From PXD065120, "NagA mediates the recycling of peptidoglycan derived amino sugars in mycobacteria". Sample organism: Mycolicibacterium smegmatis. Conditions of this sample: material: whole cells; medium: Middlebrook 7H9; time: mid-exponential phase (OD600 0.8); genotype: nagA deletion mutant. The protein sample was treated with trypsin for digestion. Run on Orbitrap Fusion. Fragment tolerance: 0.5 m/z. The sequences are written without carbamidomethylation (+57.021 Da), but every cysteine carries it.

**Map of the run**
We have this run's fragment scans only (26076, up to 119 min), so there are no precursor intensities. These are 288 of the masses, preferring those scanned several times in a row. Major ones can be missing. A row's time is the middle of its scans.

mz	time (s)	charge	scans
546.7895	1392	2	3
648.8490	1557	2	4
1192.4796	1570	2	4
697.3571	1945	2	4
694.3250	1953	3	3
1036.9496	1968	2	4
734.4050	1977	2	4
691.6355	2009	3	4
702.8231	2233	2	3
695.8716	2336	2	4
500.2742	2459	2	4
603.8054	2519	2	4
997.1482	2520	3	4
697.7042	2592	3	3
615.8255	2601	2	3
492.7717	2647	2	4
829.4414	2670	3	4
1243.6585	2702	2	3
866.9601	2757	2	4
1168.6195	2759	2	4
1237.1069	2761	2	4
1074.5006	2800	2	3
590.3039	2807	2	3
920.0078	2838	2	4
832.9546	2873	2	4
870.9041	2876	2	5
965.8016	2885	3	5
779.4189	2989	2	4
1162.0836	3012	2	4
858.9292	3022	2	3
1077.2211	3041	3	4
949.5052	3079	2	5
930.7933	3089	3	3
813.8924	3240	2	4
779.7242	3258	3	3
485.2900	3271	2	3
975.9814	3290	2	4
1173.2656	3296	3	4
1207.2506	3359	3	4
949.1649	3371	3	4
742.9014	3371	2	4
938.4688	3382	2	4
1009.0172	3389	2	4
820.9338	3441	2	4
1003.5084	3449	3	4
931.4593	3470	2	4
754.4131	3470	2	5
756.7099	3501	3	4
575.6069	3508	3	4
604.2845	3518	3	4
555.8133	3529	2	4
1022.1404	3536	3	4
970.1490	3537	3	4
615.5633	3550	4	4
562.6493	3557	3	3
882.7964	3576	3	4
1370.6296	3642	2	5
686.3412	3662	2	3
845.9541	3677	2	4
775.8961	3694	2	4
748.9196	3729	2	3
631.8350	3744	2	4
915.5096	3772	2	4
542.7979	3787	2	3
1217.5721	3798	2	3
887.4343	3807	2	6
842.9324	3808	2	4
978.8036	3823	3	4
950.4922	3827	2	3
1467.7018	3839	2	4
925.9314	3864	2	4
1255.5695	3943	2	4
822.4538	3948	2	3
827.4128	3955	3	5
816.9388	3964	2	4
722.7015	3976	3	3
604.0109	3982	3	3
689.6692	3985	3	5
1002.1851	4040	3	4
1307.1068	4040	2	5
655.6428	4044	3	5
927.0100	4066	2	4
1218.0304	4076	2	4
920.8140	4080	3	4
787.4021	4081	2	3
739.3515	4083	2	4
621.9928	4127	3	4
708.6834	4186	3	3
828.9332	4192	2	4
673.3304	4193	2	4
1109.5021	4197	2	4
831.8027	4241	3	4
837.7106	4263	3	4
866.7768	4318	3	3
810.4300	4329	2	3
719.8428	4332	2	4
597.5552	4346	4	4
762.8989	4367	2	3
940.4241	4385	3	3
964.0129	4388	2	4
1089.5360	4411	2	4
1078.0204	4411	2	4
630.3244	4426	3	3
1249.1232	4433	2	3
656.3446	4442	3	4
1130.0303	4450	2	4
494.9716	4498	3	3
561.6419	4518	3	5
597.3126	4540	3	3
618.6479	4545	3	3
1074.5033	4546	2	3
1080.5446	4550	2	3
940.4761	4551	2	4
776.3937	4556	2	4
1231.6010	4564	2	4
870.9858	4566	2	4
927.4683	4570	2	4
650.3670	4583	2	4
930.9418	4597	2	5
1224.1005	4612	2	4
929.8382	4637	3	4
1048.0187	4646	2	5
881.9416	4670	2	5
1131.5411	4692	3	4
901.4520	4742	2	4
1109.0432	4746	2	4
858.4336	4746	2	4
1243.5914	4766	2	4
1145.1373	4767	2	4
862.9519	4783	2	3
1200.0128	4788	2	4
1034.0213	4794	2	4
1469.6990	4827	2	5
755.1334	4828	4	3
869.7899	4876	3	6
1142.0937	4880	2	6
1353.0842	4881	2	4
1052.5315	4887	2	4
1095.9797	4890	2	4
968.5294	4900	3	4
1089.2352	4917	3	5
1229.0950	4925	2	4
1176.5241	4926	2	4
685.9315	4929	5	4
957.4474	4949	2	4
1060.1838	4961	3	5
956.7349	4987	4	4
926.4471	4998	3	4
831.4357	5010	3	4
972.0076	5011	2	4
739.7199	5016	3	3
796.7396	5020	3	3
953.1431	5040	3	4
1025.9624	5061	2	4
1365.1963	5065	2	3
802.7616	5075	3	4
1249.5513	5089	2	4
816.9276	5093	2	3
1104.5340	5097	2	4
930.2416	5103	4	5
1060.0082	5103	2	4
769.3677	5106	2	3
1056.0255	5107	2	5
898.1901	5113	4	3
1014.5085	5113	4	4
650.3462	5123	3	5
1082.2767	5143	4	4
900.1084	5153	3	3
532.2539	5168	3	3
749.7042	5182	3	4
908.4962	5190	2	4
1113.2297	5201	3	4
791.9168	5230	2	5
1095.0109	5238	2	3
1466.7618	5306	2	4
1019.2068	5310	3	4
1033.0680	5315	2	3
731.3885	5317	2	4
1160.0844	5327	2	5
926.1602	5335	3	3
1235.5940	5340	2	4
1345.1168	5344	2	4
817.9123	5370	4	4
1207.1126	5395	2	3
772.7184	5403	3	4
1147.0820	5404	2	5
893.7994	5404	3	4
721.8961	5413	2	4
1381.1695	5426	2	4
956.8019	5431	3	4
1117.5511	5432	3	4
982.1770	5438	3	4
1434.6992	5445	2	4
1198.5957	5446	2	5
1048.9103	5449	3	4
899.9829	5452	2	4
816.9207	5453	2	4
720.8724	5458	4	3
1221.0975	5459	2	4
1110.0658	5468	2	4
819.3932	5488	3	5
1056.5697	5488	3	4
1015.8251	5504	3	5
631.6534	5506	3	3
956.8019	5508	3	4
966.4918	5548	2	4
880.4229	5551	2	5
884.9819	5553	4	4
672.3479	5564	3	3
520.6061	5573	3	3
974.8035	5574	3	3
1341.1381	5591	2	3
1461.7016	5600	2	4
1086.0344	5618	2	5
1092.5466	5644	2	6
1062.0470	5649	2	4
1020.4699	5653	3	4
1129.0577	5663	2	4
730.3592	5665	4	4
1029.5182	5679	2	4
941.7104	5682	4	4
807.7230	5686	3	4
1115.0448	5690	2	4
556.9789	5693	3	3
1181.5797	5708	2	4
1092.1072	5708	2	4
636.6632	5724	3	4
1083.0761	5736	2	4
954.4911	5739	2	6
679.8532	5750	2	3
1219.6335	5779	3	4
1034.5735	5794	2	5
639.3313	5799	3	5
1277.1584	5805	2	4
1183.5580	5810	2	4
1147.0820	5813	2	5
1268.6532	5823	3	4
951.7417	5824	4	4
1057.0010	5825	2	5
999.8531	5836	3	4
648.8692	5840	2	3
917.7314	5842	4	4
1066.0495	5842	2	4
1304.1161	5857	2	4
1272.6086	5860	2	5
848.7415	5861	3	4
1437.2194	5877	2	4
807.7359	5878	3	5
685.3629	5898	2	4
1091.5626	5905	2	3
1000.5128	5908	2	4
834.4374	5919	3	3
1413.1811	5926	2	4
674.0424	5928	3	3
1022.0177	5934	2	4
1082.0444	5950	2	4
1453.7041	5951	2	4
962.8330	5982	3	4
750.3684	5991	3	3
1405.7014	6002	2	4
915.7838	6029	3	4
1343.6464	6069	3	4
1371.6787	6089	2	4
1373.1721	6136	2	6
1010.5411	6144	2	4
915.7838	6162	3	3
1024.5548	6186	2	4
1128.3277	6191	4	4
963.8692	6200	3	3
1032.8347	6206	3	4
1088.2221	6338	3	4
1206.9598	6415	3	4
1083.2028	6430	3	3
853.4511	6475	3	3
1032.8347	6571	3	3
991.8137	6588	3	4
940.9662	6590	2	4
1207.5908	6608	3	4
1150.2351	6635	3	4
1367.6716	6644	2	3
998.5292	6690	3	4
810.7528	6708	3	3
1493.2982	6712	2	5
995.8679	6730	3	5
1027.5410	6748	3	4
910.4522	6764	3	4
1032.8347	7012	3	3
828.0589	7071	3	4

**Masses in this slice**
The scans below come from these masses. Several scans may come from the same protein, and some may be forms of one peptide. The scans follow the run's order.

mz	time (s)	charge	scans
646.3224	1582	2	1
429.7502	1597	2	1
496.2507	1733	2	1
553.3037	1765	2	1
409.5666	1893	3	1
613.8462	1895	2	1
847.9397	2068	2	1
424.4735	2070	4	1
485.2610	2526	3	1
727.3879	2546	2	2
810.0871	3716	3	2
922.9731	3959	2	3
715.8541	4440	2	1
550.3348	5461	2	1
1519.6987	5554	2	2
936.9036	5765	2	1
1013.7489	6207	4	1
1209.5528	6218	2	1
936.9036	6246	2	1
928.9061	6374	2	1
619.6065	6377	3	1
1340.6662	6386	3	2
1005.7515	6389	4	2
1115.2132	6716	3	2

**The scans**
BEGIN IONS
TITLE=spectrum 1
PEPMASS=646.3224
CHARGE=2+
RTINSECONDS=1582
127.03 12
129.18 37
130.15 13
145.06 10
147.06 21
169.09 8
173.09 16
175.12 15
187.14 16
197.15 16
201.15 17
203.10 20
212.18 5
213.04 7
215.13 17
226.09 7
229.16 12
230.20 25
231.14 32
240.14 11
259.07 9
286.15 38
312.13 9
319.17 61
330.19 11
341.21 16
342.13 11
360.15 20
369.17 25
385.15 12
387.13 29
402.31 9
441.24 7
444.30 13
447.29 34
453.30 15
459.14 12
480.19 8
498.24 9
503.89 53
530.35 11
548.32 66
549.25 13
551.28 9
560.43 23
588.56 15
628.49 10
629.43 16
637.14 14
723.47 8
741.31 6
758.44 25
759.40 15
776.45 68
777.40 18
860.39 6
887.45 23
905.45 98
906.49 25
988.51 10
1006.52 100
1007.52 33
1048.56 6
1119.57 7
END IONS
Peptide: GDLTEEVTKGDK
P(correct): 99%
From: Malate synthase G (glcB, I7FMS9)
Annotated peaks:
* 129.18 = y1-H2O
* 145.06 = a2
* 147.06 = y1
* 173.09 = b2
* 286.15 = b3
* 319.17 = y3
* 369.17 = b4-H2O
* 387.13 = b4
* 447.29 = y4
* 453.30 = y8++
* 498.24 = b5-H2O
* 503.89 = y9++
* 530.35 = y5-H2O
* 548.32 = y5
* 549.25 = y5 isotope
* 560.43 = y10++
* 758.44 = y7-H2O
* 776.45 = y7
* 777.40 = y7 isotope
* 887.45 = y8-H2O
* 905.45 = y8
* 906.49 = y8 isotope
* 988.51 = y9-H2O
* 1006.52 = y9
* 1007.52 = y9 isotope
* 1119.57 = y10

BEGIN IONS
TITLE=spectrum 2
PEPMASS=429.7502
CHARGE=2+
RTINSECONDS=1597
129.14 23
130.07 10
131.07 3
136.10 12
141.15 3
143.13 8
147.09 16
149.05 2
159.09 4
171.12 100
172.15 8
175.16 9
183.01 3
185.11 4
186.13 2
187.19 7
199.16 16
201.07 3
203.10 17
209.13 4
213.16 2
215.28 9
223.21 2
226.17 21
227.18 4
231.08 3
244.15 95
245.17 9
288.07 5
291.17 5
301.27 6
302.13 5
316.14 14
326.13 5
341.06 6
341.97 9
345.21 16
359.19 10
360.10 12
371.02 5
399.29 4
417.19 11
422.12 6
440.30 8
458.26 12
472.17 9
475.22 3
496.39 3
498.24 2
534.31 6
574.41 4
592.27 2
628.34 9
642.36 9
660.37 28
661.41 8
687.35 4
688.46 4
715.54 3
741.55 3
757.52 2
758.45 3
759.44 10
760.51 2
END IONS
Peptide: VVSDLTPK
P(correct): 99%
From: Malate synthase G (glcB, I7FMS9)
Annotated peaks:
* 129.14 = y1-H2O
* 147.09 = y1
* 171.12 = a2
* 199.16 = b2
* 226.17 = y2-H2O
* 244.15 = y2
* 345.21 = y3
* 440.30 = y4-H2O
* 458.26 = y4
* 642.36 = y6-H2O
* 660.37 = y6
* 661.41 = y6 isotope
* 759.44 = y7
* 760.51 = y7 isotope

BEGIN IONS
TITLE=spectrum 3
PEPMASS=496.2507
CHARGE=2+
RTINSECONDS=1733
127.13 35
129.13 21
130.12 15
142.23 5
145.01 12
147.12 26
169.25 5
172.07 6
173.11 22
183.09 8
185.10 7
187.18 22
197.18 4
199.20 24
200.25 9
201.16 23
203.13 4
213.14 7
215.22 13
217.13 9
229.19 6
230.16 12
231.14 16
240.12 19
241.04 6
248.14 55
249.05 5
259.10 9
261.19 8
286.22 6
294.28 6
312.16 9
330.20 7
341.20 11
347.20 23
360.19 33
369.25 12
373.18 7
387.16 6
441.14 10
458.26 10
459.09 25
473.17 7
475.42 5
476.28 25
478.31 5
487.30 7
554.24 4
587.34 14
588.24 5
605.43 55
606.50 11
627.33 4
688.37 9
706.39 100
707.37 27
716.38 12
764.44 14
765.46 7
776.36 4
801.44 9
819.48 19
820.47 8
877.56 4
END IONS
Relative to scan 1, the neutral mass is about 300.14 Da lighter. Recurring here: scan 1's b2, b3, b4 and y1. Shifted by that mass: that scan's y5 to 248.14 (y2 here), y7 to 476.28 (y4 here), y8 to 605.43 (y5 here), y9 to 706.39 (y6 here), y10 to 819.48 (y7 here).
Peptide: GDLTEEVTK
P(correct): 99%
From: Malate synthase G (glcB, I7FMS9)
Annotated peaks:
* 129.13 = y1-H2O
* 145.01 = a2
* 147.12 = y1
* 173.11 = b2
* 230.16 = y2-H2O
* 231.14 = y2-NH3
* 248.14 = y2
* 286.22 = b3
* 330.20 = y3-NH3
* 347.20 = y3
* 369.25 = b4-H2O
* 387.16 = b4
* 458.26 = y4-H2O
* 476.28 = y4
* 487.30 = precursor-H2O++
* 587.34 = y5-H2O
* 605.43 = y5
* 606.50 = y5 isotope
* 627.33 = b6-H2O
* 688.37 = y6-H2O
* 706.39 = y6
* 707.37 = y6 isotope
* 716.38 = a7
* 801.44 = y7-H2O
* 819.48 = y7
* 820.47 = y7 isotope

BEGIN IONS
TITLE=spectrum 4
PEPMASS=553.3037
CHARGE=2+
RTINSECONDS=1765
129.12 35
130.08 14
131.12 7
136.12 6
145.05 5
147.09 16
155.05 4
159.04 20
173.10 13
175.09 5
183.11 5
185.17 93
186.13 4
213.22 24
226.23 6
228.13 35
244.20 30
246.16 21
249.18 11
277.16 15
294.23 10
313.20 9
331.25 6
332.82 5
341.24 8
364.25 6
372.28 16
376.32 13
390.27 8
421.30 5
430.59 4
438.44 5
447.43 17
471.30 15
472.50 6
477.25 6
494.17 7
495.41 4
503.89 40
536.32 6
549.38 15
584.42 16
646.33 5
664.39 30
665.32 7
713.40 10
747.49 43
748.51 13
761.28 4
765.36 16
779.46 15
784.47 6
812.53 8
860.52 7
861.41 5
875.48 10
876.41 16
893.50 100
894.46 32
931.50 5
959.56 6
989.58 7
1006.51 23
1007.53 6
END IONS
Peptide: VLNDDRVFK
P(correct): 99%
From: Malate synthase G (glcB, I7FMS9)
Annotated peaks:
* 129.12 = y1-H2O
* 147.09 = y1
* 185.17 = a2
* 213.22 = b2
* 277.16 = y2-NH3
* 294.23 = y2
* 332.82 = y5++
* 376.32 = y3-NH3
* 390.27 = y6++
* 447.43 = y7++
* 503.89 = y8++
* 549.38 = y4
* 646.33 = y5-H2O
* 664.39 = y5
* 665.32 = y5 isotope
* 713.40 = b6
* 779.46 = y6
* 784.47 = a7
* 812.53 = b7
* 875.48 = y7-H2O
* 876.41 = y7-NH3
* 893.50 = y7
* 894.46 = y7 isotope
* 931.50 = a8
* 959.56 = b8
* 989.58 = y8-NH3
* 1006.51 = y8
* 1007.53 = y8 isotope

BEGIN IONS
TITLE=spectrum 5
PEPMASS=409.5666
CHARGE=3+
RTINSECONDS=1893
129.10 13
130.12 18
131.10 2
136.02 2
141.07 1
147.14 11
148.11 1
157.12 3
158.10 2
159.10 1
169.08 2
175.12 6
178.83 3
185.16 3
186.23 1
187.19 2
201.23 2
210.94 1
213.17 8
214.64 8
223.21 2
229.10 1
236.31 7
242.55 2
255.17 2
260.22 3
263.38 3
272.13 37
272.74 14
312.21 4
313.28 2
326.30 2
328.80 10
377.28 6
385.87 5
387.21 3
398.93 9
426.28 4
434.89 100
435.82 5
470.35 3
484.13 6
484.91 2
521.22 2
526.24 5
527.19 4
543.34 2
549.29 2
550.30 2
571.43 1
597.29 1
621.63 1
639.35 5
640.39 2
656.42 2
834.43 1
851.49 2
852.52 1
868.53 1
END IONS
Peptide: RRDDLPDVLK
P(correct): 99%
From: CoA binding domain protein (MSMEI_0231, I7FVU5)
Annotated peaks:
* 129.10 = a1 or y1-H2O
* 130.12 = y1-NH3
* 147.14 = y1
* 157.12 = b2++
* 214.64 = b3++
* 260.22 = y2
* 272.13 = b4++
* 328.80 = b5++
* 377.28 = b6++
* 434.89 = b7++
* 526.24 = b4-NH3
* 543.34 = b4
* 639.35 = b5-NH3
* 640.39 = b5-NH3 isotope

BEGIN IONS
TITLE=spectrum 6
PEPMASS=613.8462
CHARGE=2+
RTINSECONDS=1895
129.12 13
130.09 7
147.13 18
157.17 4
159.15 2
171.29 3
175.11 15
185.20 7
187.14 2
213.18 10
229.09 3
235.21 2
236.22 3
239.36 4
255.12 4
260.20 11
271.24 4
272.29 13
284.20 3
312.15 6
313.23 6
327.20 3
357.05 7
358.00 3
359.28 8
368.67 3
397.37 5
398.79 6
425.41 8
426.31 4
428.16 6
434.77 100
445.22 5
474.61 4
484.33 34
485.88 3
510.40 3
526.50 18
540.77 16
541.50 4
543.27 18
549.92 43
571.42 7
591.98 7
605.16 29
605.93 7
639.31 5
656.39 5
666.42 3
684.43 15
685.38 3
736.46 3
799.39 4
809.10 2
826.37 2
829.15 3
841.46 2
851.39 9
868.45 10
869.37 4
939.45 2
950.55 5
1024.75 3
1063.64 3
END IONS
The same neutral mass as scan 5, in a different charge state and at about the same time. Shared peaks include that scan's b4, b7++, y1 and y2.
Peptide: RRDDLPDVLK
P(correct): 99%
From: CoA binding domain protein (MSMEI_0231, I7FVU5)
Annotated peaks:
* 129.12 = a1 or y1-H2O
* 147.13 = y1
* 260.20 = y2
* 313.23 = b2
* 359.28 = y3
* 428.16 = b3
* 434.77 = b7++
* 484.33 = b8++
* 540.77 = b9++
* 543.27 = b4
* 571.42 = y5
* 605.16 = precursor-H2O++
* 639.31 = b5-NH3
* 656.39 = b5
* 666.42 = y6-H2O
* 684.43 = y6
* 685.38 = y6 isotope
* 736.46 = b6-NH3
* 799.39 = y7
* 851.39 = b7-NH3
* 868.45 = b7
* 869.37 = b7 isotope
* 950.55 = b8-NH3
* 1063.64 = b9-NH3

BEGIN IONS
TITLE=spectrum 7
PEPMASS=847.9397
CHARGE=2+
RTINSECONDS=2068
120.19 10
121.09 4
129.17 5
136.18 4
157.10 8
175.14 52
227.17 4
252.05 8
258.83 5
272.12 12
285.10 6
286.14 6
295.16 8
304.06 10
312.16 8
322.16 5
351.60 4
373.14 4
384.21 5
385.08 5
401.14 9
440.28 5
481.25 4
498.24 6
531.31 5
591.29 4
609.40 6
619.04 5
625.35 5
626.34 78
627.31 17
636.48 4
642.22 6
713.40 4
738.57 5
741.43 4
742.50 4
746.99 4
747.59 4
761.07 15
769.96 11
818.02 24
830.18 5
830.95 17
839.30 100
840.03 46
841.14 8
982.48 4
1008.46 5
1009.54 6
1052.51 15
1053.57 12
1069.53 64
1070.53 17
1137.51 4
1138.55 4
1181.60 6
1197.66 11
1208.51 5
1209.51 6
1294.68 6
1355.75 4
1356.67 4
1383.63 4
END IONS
Peptide: RDELQAQIDKWHR
P(correct): 99%
From: Malate synthase G (glcB, I7FMS9)
Annotated peaks:
* 129.17 = a1
* 157.10 = y1-H2O
* 175.14 = y1
* 272.12 = b2
* 295.16 = y2-NH3
* 312.16 = y2
* 373.14 = a3
* 384.21 = b3-NH3
* 401.14 = b3
* 481.25 = y3-NH3
* 498.24 = y3
* 591.29 = y9++
* 609.40 = y4-NH3
* 625.35 = b5-NH3
* 626.34 = y4
* 627.31 = y4 isotope
* 642.22 = b5
* 713.40 = b6
* 741.43 = y5
* 761.07 = b12++ or y12-H2O++
* 769.96 = y12++
* 839.30 = precursor-H2O++
* 982.48 = y7
* 1052.51 = b9-NH3
* 1053.57 = y8
* 1069.53 = b9
* 1070.53 = b9 isotope
* 1181.60 = y9
* 1197.66 = b10
* 1294.68 = y10
* 1355.75 = a11
* 1383.63 = b11

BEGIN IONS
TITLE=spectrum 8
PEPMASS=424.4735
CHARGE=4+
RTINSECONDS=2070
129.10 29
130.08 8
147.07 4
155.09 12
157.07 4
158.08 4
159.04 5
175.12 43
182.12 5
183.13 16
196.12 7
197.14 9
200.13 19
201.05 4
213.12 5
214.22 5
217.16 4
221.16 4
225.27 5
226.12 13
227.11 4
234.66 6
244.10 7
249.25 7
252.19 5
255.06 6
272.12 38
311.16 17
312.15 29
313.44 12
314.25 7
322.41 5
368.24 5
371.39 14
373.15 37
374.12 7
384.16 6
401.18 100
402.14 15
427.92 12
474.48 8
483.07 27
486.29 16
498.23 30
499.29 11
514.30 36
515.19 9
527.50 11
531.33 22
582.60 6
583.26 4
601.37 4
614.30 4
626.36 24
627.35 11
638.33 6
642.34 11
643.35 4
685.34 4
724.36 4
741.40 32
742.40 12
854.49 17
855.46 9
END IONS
The same neutral mass as scan 7, at another charge and at about the same time. The peaks in common include scan 7's b2, b3, b5, y1, y2, y3, y4 and y5.
Peptide: RDELQAQIDKWHR
P(correct): 99%
From: Malate synthase G (glcB, I7FMS9)
Annotated peaks:
* 129.10 = a1
* 158.08 = y1-NH3
* 159.04 = imm W
* 175.12 = y1
* 244.10 = a2
* 272.12 = b2
* 312.15 = y2
* 371.39 = y5++
* 373.15 = a3
* 384.16 = b3-NH3
* 401.18 = b3
* 402.14 = b3 isotope
* 427.92 = y6++
* 486.29 = a4
* 498.23 = y3
* 499.29 = y3 isotope
* 514.30 = b4
* 515.19 = b4 isotope
* 527.50 = y8++
* 614.30 = a5
* 626.36 = y4
* 627.35 = y4 isotope
* 642.34 = b5
* 643.35 = b5 isotope
* 724.36 = y5-NH3
* 741.40 = y5
* 742.40 = y5 isotope
* 854.49 = y6
* 855.46 = y6 isotope

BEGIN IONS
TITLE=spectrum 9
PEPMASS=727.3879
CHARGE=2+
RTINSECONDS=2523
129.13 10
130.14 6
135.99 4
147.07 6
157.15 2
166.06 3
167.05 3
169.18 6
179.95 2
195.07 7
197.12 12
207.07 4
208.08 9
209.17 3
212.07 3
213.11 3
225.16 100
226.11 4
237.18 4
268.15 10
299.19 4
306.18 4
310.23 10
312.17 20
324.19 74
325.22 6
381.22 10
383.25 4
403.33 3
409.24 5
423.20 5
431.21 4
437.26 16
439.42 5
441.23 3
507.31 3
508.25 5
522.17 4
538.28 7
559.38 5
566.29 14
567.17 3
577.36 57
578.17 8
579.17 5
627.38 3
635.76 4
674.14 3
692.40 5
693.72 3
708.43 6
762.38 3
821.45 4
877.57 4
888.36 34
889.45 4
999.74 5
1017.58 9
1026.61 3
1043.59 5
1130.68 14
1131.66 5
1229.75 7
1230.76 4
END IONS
Peptide: SHVLEPVDPVAYK
P(correct): 99%
From: Malate synthase G (glcB, I7FMS9)
Annotated peaks:
* 129.13 = y1-H2O
* 147.07 = y1
* 197.12 = a2
* 207.07 = b2-H2O
* 208.08 = b2-NH3
* 225.16 = b2
* 306.18 = b3-H2O
* 310.23 = y2
* 324.19 = b3
* 381.22 = y3
* 409.24 = a4
* 437.26 = b4
* 538.28 = a5
* 559.38 = y5-H2O
* 566.29 = b5
* 567.17 = b5 isotope
* 577.36 = y5
* 578.17 = y5 isotope
* 692.40 = y6
* 762.38 = b7
* 877.57 = b8
* 888.36 = y8
* 889.45 = y8 isotope
* 1017.58 = y9
* 1130.68 = y10
* 1131.66 = y10 isotope
* 1229.75 = y11
* 1230.76 = y11 isotope

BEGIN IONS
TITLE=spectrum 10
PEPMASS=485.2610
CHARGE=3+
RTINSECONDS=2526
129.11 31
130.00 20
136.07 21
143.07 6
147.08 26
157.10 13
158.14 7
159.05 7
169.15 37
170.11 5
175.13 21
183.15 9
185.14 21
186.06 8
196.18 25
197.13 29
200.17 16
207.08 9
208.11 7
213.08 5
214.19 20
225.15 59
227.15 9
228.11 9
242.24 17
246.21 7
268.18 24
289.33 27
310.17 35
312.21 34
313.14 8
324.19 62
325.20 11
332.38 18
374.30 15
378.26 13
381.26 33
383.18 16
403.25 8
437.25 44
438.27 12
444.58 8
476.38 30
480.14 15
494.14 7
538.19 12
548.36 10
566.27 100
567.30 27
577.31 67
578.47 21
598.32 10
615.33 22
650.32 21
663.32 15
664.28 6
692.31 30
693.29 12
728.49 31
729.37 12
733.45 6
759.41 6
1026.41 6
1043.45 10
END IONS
Same neutral mass as scan 9, at another charge and at about the same time. The peaks in common include that scan's b3, b4, b5, y1, y2, y3, y5 and y6.
Peptide: SHVLEPVDPVAYK
P(correct): 99%
From: Malate synthase G (glcB, I7FMS9)
Annotated peaks:
* 129.11 = y1-H2O
* 136.07 = imm Y
* 147.08 = y1
* 197.13 = a2
* 207.08 = b2-H2O
* 225.15 = b2
* 289.33 = y5++
* 310.17 = y2
* 324.19 = b3
* 332.38 = b6++
* 381.26 = y3
* 437.25 = b4
* 438.27 = b4 isotope
* 480.14 = y4
* 548.36 = b5-H2O
* 566.27 = b5
* 567.30 = b5 isotope
* 577.31 = y5
* 578.47 = y5 isotope
* 615.33 = y11++
* 663.32 = b6
* 664.28 = b6 isotope
* 692.31 = y6
* 693.29 = y6 isotope

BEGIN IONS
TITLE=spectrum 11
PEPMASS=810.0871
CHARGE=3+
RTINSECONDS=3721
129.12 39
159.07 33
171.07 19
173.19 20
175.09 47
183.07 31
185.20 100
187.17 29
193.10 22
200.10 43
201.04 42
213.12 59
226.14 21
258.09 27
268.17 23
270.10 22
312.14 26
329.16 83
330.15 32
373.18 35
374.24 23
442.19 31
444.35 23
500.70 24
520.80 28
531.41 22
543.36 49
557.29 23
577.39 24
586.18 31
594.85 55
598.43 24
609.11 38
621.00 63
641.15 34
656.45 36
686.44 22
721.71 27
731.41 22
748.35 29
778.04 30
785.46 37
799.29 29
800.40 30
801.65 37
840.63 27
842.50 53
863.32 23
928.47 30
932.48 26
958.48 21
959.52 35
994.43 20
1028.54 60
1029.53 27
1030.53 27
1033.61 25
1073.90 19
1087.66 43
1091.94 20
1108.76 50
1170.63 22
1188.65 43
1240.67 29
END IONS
Relative to scan 4, the neutral mass is about 1322.65 Da heavier. The peaks in common include scan 4's b2 and b8. Shifted by that mass, divided by the ion's charge: scan 4's y7++ to 1108.76 (y20++ here).
Peptide: VLNDDRVFKTPDGEGELTLPGR
P(correct): 99%
From: Malate synthase G (glcB, I7FMS9)
Annotated peaks:
* 175.09 = y1
* 185.20 = a2
* 213.12 = b2
* 312.14 = y3-NH3
* 329.16 = y3
* 442.19 = b4 or y4
* 543.36 = y5
* 557.29 = b5
* 594.85 = b10++
* 621.00 = y12++
* 656.45 = y6
* 785.46 = y7
* 842.50 = y8
* 959.52 = b8
* 994.43 = y18++ or b18++
* 1028.54 = y10
* 1029.53 = y10 isotope
* 1087.66 = b9
* 1108.76 = y20++
* 1170.63 = b10-H2O
* 1188.65 = b10
* 1240.67 = y12

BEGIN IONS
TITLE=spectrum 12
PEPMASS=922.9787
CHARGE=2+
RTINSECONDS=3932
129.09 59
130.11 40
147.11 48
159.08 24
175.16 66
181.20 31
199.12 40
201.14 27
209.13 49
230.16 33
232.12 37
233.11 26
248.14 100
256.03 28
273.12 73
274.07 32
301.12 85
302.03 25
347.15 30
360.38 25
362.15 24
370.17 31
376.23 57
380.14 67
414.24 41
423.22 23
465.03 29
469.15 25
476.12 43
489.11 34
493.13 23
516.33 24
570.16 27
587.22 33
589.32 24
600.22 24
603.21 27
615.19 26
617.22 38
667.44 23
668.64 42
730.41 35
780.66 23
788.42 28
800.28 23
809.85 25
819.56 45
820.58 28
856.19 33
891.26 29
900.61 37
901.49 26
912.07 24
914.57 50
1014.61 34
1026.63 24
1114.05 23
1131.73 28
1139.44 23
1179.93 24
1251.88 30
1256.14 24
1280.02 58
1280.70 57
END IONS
Against scan 3, this peptide measures about 853.46 Da heavier. The peaks in common include scan 3's y1, y2, y3, y4 and y7. Shifted by that mass: that scan's b2 to 1026.63 (b9 here), b3 to 1139.44 (b10 here).
Peptide: NWLGLNRGDLTEEVTK
P(correct): 99%
From: Malate synthase G (glcB, I7FMS9)
Annotated peaks:
* 129.09 = y1-H2O
* 147.11 = y1
* 159.08 = imm W
* 248.14 = y2
* 273.12 = a2
* 301.12 = b2
* 347.15 = y3
* 414.24 = b3
* 476.12 = y4
* 819.56 = y7
* 820.58 = y7 isotope
* 1026.63 = b9
* 1139.44 = b10

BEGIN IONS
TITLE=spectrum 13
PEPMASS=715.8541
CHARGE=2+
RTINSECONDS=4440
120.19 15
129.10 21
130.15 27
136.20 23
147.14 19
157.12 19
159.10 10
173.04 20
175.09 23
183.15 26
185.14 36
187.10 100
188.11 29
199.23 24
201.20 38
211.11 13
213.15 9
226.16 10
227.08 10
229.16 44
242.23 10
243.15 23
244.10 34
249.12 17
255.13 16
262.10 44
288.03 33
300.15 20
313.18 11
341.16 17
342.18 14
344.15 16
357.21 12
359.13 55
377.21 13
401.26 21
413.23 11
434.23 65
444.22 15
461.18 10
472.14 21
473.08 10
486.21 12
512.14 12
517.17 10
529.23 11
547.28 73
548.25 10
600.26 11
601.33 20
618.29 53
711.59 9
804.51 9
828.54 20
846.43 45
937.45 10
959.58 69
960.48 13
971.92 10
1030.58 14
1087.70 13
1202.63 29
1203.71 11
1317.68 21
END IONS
Peptide: IDDGALEVALGDDK
P(correct): 99%
From: Malate synthase G (glcB, I7FMS9)
Annotated peaks:
* 129.10 = y1-H2O
* 130.15 = y1-NH3
* 147.14 = y1
* 201.20 = a2
* 211.11 = b2-H2O
* 229.16 = b2
* 262.10 = y2
* 344.15 = b3
* 359.13 = y7++
* 377.21 = y3
* 401.26 = b4
* 434.23 = y4
* 444.22 = a5
* 472.14 = b5
* 547.28 = y5
* 548.25 = y5 isotope
* 601.33 = y6-NH3
* 618.29 = y6
* 846.43 = y8
* 959.58 = y9
* 960.48 = y9 isotope
* 1030.58 = y10
* 1087.70 = y11
* 1202.63 = y12
* 1203.71 = y12 isotope
* 1317.68 = y13

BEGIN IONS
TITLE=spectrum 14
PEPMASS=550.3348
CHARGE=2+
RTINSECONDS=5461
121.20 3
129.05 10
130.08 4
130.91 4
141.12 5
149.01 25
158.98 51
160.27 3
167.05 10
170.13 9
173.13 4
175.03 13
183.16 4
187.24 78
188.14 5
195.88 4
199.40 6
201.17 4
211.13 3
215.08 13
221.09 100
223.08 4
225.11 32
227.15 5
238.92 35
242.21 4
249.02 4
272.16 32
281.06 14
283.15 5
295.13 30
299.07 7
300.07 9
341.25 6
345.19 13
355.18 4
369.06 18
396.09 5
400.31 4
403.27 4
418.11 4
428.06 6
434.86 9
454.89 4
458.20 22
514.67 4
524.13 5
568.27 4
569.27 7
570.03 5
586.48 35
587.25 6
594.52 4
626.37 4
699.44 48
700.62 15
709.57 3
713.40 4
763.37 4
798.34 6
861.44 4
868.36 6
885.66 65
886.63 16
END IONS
Peptide: TLWLQLGLR
P(correct): 99%
From: CoA binding domain protein (MSMEI_0231, I7FVU5)
Annotated peaks:
* 158.98 = imm W
* 175.03 = y1
* 187.24 = a2
* 215.08 = b2
* 345.19 = y3
* 458.20 = y4
* 569.27 = y5-NH3
* 586.48 = y5
* 699.44 = y6
* 700.62 = y6 isotope
* 885.66 = y7
* 886.63 = y7 isotope

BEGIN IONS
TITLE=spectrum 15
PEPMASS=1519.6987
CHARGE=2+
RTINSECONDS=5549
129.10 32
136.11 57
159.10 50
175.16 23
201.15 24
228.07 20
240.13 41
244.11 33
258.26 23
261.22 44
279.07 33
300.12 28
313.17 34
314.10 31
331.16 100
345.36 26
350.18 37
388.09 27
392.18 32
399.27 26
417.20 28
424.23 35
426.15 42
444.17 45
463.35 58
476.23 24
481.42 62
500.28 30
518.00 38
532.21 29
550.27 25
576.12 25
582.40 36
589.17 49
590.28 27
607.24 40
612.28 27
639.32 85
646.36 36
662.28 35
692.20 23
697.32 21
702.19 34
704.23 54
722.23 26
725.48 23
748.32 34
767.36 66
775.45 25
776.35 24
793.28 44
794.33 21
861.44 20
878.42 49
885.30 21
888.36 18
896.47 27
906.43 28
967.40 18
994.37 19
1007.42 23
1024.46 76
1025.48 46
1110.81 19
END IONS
Peptide: WGSLYDALYGTDVISEEDGAEKGTGYNK
P(correct): 99%
From: Malate synthase G (glcB, I7FMS9)
Annotated peaks:
* 129.10 = y1-H2O
* 136.11 = imm Y
* 244.11 = b2
* 261.22 = y2
* 313.17 = b3-H2O
* 331.16 = b3
* 424.23 = y3
* 426.15 = b4-H2O
* 444.17 = b4
* 582.40 = y5
* 607.24 = b5
* 639.32 = y6
* 704.23 = b6-H2O
* 722.23 = b6
* 767.36 = y7
* 775.45 = b7-H2O
* 793.28 = b7
* 794.33 = b7 isotope
* 878.42 = a8 or y8-H2O
* 888.36 = b8-H2O
* 896.47 = y8
* 906.43 = b8
* 967.40 = y9
* 1007.42 = y10-NH3
* 1024.46 = y10
* 1025.48 = y10 isotope

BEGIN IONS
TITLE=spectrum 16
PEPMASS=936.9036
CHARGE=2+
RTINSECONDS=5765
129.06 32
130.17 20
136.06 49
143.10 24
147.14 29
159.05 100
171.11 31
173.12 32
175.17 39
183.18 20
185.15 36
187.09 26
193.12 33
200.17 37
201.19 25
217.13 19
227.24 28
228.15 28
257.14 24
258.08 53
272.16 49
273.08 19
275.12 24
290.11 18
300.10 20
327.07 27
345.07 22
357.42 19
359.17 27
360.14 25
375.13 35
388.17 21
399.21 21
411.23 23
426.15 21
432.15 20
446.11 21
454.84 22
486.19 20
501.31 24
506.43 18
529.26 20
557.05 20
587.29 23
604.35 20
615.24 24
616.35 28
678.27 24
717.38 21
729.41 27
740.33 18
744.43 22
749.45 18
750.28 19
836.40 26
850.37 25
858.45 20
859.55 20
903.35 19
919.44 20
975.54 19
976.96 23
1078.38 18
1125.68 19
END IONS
Peptide: GMWAMTDLMADM[+15.9949]VEQK
P(correct): 45%
Runners-up: GMWAMTDLM[+15.9949]ADMVEQK, 35%; GMWAM[+15.9949]TDLMADMVEQK, 5%
From: Malate synthase G (glcB, I7FMS9)
Annotated peaks under the best match:
* 129.06 = y1-H2O
* 147.14 = y1
* 159.05 = imm W
* 171.11 = b2-H2O
* 257.14 = y2-H2O
* 275.12 = y2
* 375.13 = b3
* 446.11 = b4
* 486.19 = y4-NH3
* 678.27 = b6
* 836.40 = y7

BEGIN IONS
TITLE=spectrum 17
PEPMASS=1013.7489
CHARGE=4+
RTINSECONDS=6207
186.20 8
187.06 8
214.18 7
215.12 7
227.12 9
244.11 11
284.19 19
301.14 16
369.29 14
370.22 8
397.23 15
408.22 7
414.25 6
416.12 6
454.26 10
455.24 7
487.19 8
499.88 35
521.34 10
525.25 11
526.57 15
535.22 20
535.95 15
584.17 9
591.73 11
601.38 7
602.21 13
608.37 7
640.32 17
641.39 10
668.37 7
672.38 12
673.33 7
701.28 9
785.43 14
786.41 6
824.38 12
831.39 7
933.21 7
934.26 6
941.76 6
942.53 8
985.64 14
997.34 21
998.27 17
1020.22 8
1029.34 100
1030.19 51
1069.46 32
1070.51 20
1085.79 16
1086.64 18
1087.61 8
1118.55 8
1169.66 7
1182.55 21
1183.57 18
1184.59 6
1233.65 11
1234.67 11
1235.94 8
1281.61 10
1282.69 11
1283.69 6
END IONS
Peptide: NVGHLM[+15.9949]TNDAIVDADGNEIPEGIQDALFTSLIAM[+15.9949]HGLK
P(correct): 99%
From: Malate synthase G (glcB, I7FMS9)
Annotated peaks:
* 186.20 = a2
* 214.18 = b2
* 301.14 = y5++
* 408.22 = b4
* 454.26 = y4
* 499.88 = b9++
* 521.34 = b5
* 535.22 = b10++
* 591.73 = b11++
* 601.38 = y5
* 640.32 = a6
* 668.37 = b6
* 672.38 = y6
* 673.33 = y6 isotope
* 785.43 = y7
* 786.41 = y7 isotope
* 824.38 = y23+++
* 985.64 = y9
* 1020.22 = y19-H2O++
* 1029.34 = y19++
* 1069.46 = b10
* 1070.51 = b10 isotope
* 1085.79 = y20++
* 1086.64 = y10
* 1087.61 = y10 isotope
* 1182.55 = b11
* 1183.57 = b11 isotope
* 1233.65 = y11
* 1281.61 = b12

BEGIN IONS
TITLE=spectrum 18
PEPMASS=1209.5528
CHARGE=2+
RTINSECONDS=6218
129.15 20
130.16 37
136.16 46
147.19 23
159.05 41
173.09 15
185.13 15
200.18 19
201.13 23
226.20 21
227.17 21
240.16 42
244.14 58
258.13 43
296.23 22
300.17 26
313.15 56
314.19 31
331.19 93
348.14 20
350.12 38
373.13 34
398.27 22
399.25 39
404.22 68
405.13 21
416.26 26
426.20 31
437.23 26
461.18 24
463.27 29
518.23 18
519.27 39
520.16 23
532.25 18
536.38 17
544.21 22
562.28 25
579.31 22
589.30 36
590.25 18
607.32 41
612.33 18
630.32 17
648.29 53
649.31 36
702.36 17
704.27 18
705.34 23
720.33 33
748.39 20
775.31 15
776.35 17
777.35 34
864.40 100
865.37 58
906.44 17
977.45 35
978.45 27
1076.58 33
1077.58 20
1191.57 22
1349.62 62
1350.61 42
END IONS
Against scan 15, the neutral mass is about 620.29 Da lighter. Shared peaks include scan 15's b2, b3, b5 and b8. Moved by the same mass: that scan's y7 to 147.19 (y1 here), y10 to 404.22 (y4 here).
Peptide: WGSLYDALYGTDVISEEDGAEK
P(correct): 99%
From: Malate synthase G (glcB, I7FMS9)
Annotated peaks:
* 129.15 = y1-H2O
* 136.16 = imm Y
* 147.19 = y1
* 226.20 = b2-H2O
* 244.14 = b2
* 313.15 = b3-H2O
* 331.19 = b3
* 404.22 = y4
* 405.13 = y4 isotope
* 416.26 = a4
* 426.20 = b4-H2O
* 519.27 = y5
* 579.31 = a5
* 589.30 = b5-H2O
* 590.25 = b5-H2O isotope
* 607.32 = b5
* 630.32 = y6-H2O
* 648.29 = y6
* 704.27 = b6-H2O
* 705.34 = b6-NH3
* 775.31 = b7-H2O
* 776.35 = b7-NH3
* 777.35 = y7
* 864.40 = y8
* 865.37 = y8 isotope
* 906.44 = b8
* 977.45 = y9
* 978.45 = y9 isotope
* 1076.58 = y10
* 1077.58 = y10 isotope
* 1191.57 = y11
* 1349.62 = y13
* 1350.61 = y13 isotope

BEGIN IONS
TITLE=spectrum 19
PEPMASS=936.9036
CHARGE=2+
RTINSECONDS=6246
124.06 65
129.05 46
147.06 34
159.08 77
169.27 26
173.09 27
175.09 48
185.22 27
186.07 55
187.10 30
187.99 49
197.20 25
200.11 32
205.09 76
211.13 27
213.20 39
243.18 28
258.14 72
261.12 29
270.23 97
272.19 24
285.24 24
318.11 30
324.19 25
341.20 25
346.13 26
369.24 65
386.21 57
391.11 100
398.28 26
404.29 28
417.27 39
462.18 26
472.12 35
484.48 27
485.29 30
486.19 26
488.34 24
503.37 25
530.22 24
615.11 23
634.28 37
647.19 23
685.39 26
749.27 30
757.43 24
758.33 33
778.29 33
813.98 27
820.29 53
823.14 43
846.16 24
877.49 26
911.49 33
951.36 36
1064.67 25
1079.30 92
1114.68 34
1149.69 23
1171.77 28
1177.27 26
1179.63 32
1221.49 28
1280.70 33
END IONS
Peptide: GM[+15.9949]WAMTDLMADMVEQK
P(correct): 99%
From: Malate synthase G (glcB, I7FMS9)
Annotated peaks:
* 129.05 = y1-H2O
* 147.06 = y1
* 159.08 = imm W
* 205.09 = b2
* 391.11 = b3
* 404.29 = y3
* 462.18 = b4
* 485.29 = y4-H2O
* 503.37 = y4
* 634.28 = y5
* 749.27 = y6
* 820.29 = y7
* 951.36 = y8
* 1179.63 = y10
* 1221.49 = b11-H2O
* 1280.70 = y11

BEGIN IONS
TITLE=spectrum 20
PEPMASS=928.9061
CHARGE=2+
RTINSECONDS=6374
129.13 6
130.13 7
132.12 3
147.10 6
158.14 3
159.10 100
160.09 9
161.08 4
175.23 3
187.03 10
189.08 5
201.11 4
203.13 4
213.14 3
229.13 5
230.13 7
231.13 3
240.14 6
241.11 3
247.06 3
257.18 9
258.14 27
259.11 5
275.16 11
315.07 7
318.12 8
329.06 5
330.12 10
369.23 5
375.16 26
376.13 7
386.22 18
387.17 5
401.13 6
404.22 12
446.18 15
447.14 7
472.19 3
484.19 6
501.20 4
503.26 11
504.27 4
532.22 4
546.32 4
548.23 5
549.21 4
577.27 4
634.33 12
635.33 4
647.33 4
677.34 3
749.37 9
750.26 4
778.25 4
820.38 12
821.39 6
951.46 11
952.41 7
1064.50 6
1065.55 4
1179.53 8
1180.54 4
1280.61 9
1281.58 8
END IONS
Compared with scan 19, this peptide measures about 15.99 Da lighter. Shared peaks include scan 19's y3, y4, y5, y6, y7, y8, y10 and y11. Shifted by that mass: that scan's b2 to 189.08, b3 to 375.16, b4 to 446.18.
Peptide: GMWAMTDLMADMVEQK
P(correct): 99%
From: Malate synthase G (glcB, I7FMS9)
Annotated peaks:
* 129.13 = y1-H2O
* 130.13 = y1-NH3
* 147.10 = y1
* 159.10 = imm W
* 189.08 = b2
* 257.18 = y2-H2O
* 258.14 = y2-NH3
* 275.16 = y2
* 375.16 = b3
* 376.13 = b3 isotope
* 386.22 = y3-H2O
* 404.22 = y3
* 446.18 = b4
* 503.26 = y4
* 504.27 = y4 isotope
* 577.27 = b5
* 634.33 = y5
* 635.33 = y5 isotope
* 749.37 = y6
* 750.26 = y6 isotope
* 820.38 = y7
* 821.39 = y7 isotope
* 951.46 = y8
* 952.41 = y8 isotope
* 1064.50 = y9
* 1065.55 = y9 isotope
* 1179.53 = y10
* 1180.54 = y10 isotope
* 1280.61 = y11
* 1281.58 = y11 isotope

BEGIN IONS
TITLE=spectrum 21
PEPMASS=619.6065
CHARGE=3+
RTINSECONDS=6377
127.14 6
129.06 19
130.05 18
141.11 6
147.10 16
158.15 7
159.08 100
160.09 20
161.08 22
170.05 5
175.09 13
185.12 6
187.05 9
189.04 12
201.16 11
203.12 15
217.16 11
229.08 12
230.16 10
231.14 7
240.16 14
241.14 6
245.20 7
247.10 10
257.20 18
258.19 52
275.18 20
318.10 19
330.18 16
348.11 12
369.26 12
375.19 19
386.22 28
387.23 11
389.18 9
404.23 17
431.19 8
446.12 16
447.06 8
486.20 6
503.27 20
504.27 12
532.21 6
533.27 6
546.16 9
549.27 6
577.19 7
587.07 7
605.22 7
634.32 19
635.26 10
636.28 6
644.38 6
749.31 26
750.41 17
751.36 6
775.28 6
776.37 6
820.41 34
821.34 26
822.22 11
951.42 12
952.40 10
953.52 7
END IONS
Same neutral mass as scan 20, at another charge and at about the same time. Recurring here: that scan's y1, y2, y3, y4, y5, y6, y7 and y8.
Peptide: GMWAMTDLMADMVEQK
P(correct): 99%
From: Malate synthase G (glcB, I7FMS9)
Annotated peaks:
* 129.06 = y1-H2O
* 147.10 = y1
* 159.08 = imm W
* 161.08 = a2
* 189.04 = b2
* 257.20 = y2-H2O
* 258.19 = y2-NH3
* 275.18 = y2
* 375.19 = b3
* 386.22 = y3-H2O
* 404.23 = y3
* 446.12 = b4
* 486.20 = y4-NH3
* 503.27 = y4
* 549.27 = a5
* 577.19 = b5
* 634.32 = y5
* 635.26 = y5 isotope
* 749.31 = y6
* 775.28 = b7-H2O
* 820.41 = y7
* 951.42 = y8

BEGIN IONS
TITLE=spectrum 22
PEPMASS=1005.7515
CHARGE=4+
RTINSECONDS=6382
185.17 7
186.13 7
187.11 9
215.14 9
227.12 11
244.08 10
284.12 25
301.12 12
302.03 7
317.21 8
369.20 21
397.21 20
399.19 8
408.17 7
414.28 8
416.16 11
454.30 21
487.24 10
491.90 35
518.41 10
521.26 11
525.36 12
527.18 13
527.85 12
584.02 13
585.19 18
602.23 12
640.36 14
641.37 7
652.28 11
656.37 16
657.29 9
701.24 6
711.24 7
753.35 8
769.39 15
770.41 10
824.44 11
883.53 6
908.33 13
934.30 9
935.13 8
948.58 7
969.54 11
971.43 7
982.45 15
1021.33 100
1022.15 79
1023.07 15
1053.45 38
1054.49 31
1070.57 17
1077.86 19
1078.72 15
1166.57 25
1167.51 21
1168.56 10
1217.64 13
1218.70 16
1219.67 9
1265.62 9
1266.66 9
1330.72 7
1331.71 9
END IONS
Against scan 17, this peptide measures about 31.99 Da lighter. Shared peaks include scan 17's b4, b5 and y4.
Peptide: NVGHLMTNDAIVDADGNEIPEGIQDALFTSLIAMHGLK
P(correct): 99%
From: Malate synthase G (glcB, I7FMS9)
Annotated peaks:
* 186.13 = a2
* 317.21 = y3
* 408.17 = b4
* 454.30 = y4
* 491.90 = b9++
* 521.26 = b5
* 527.18 = b10++
* 584.02 = b11++
* 585.19 = y5
* 652.28 = b6
* 656.37 = y6
* 657.29 = y6 isotope
* 701.24 = y13++
* 753.35 = b7
* 769.39 = y7
* 969.54 = y9
* 982.45 = b9
* 1021.33 = y19++
* 1053.45 = b10
* 1054.49 = b10 isotope
* 1070.57 = y10
* 1077.86 = y20++
* 1166.57 = b11
* 1167.51 = b11 isotope
* 1217.64 = y11
* 1218.70 = y23-H2O++
* 1265.62 = b12
* 1330.72 = y12

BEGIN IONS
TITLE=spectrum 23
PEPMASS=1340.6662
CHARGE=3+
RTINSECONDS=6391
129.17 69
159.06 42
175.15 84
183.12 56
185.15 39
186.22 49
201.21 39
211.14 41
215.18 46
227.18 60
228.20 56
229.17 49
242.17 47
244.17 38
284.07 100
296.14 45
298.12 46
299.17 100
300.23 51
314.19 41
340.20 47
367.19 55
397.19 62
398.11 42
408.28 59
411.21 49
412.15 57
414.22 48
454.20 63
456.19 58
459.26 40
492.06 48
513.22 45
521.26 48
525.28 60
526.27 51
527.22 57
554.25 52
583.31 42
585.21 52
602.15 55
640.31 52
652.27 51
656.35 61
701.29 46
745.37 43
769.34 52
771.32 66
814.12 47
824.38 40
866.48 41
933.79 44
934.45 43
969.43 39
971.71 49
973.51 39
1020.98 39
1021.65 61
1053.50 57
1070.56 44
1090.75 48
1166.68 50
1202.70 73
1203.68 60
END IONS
The same neutral mass as scan 22, at another charge and at about the same time. Shared peaks include that scan's b11, y4, y5, y6, y7, y9, y10 and y19++.
Peptide: NVGHLMTNDAIVDADGNEIPEGIQDALFTSLIAMHGLK
P(correct): 90%
From: Malate synthase G (glcB, I7FMS9)
Annotated peaks:
* 186.22 = a2
* 242.17 = y2-H2O
* 299.17 = y3-H2O
* 408.28 = b4
* 454.20 = y4
* 521.26 = b5
* 585.21 = y5
* 652.27 = b6
* 656.35 = y6
* 769.34 = y7
* 969.43 = y9
* 1020.98 = y19++
* 1053.50 = b10
* 1070.56 = y10
* 1166.68 = b11

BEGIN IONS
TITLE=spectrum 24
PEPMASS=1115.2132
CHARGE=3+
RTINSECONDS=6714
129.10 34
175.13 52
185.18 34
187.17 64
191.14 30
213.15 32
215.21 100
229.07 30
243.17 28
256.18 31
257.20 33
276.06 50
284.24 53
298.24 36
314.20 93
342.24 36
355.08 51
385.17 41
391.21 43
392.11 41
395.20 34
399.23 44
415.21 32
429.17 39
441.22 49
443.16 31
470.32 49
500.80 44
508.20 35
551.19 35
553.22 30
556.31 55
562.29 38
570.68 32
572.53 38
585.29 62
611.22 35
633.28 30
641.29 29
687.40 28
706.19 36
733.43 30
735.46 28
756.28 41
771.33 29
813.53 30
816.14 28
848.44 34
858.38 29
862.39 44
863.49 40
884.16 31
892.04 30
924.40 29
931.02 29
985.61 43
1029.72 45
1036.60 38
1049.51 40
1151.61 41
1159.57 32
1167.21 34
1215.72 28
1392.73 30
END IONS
Peptide: DVVLESAVTTIMDFEDSVAAVDADDKVLGYR
P(correct): 90%
From: Malate synthase G (glcB, I7FMS9)
Annotated peaks:
* 175.13 = y1
* 187.17 = a2
* 215.21 = b2
* 314.20 = b3
* 395.20 = y3
* 508.20 = y4
* 556.31 = b5
* 733.43 = y20-H2O+++
* 735.46 = y6
* 771.33 = y21-H2O+++
* 813.53 = b8
* 924.40 = y26-H2O+++
* 985.61 = y18++
* 1036.60 = y9
* 1151.61 = y10
* 1215.72 = y22++
* 1392.73 = y13

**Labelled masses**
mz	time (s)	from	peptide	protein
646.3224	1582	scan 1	GDLTEEVTKGDK	glcB
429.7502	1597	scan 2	VVSDLTPK	glcB
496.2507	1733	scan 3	GDLTEEVTK	glcB
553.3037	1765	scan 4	VLNDDRVFK	glcB
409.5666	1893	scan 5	RRDDLPDVLK	CoA binding domain protein (I7FVU5)
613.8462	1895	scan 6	RRDDLPDVLK	CoA binding domain protein (I7FVU5)
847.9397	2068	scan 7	RDELQAQIDKWHR	glcB
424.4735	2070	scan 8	RDELQAQIDKWHR	glcB
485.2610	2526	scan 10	SHVLEPVDPVAYK	glcB
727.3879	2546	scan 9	SHVLEPVDPVAYK	glcB
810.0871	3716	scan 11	VLNDDRVFKTPDGEGELTLPGR	glcB
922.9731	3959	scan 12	NWLGLNRGDLTEEVTK	glcB
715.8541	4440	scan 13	IDDGALEVALGDDK	glcB
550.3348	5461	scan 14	TLWLQLGLR	CoA binding domain protein (I7FVU5)
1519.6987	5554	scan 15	WGSLYDALYGTDVISEEDGAEKGTGYNK	glcB
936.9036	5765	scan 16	GMWAMTDLMADM[+15.9949]VEQK (site uncertain)	glcB
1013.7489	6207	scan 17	NVGHLM[+15.9949]TNDAIVDADGNEIPEGIQDALFTSLIAM[+15.9949]HGLK	glcB
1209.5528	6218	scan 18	WGSLYDALYGTDVISEEDGAEK	glcB
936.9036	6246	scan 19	GM[+15.9949]WAMTDLMADMVEQK	glcB
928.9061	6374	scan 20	GMWAMTDLMADMVEQK	glcB
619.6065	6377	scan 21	GMWAMTDLMADMVEQK	glcB
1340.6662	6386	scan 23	NVGHLMTNDAIVDADGNEIPEGIQDALFTSLIAMHGLK	glcB
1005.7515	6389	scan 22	NVGHLMTNDAIVDADGNEIPEGIQDALFTSLIAMHGLK	glcB
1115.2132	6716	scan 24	DVVLESAVTTIMDFEDSVAAVDADDKVLGYR	glcB

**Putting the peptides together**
- Scans 1, 2, 3, 4, 7, 8, 9, 10, 11, 12, 13, 15, 16, 17, 18, 19, 20, 21, 22, 23 and 24: 14 peptides of Malate synthase G (glcB, I7FMS9). These scans cover residues 42-49, 57-82, 135-162, 195-208, 261-310, 315-336, 343-380 and 517-532 of its 732 residues.
- Scans 5, 6 and 14: 2 peptides of CoA binding domain protein (MSMEI_0231, I7FVU5). These scans cover residues 79-88 and 97-105 of its 156 residues.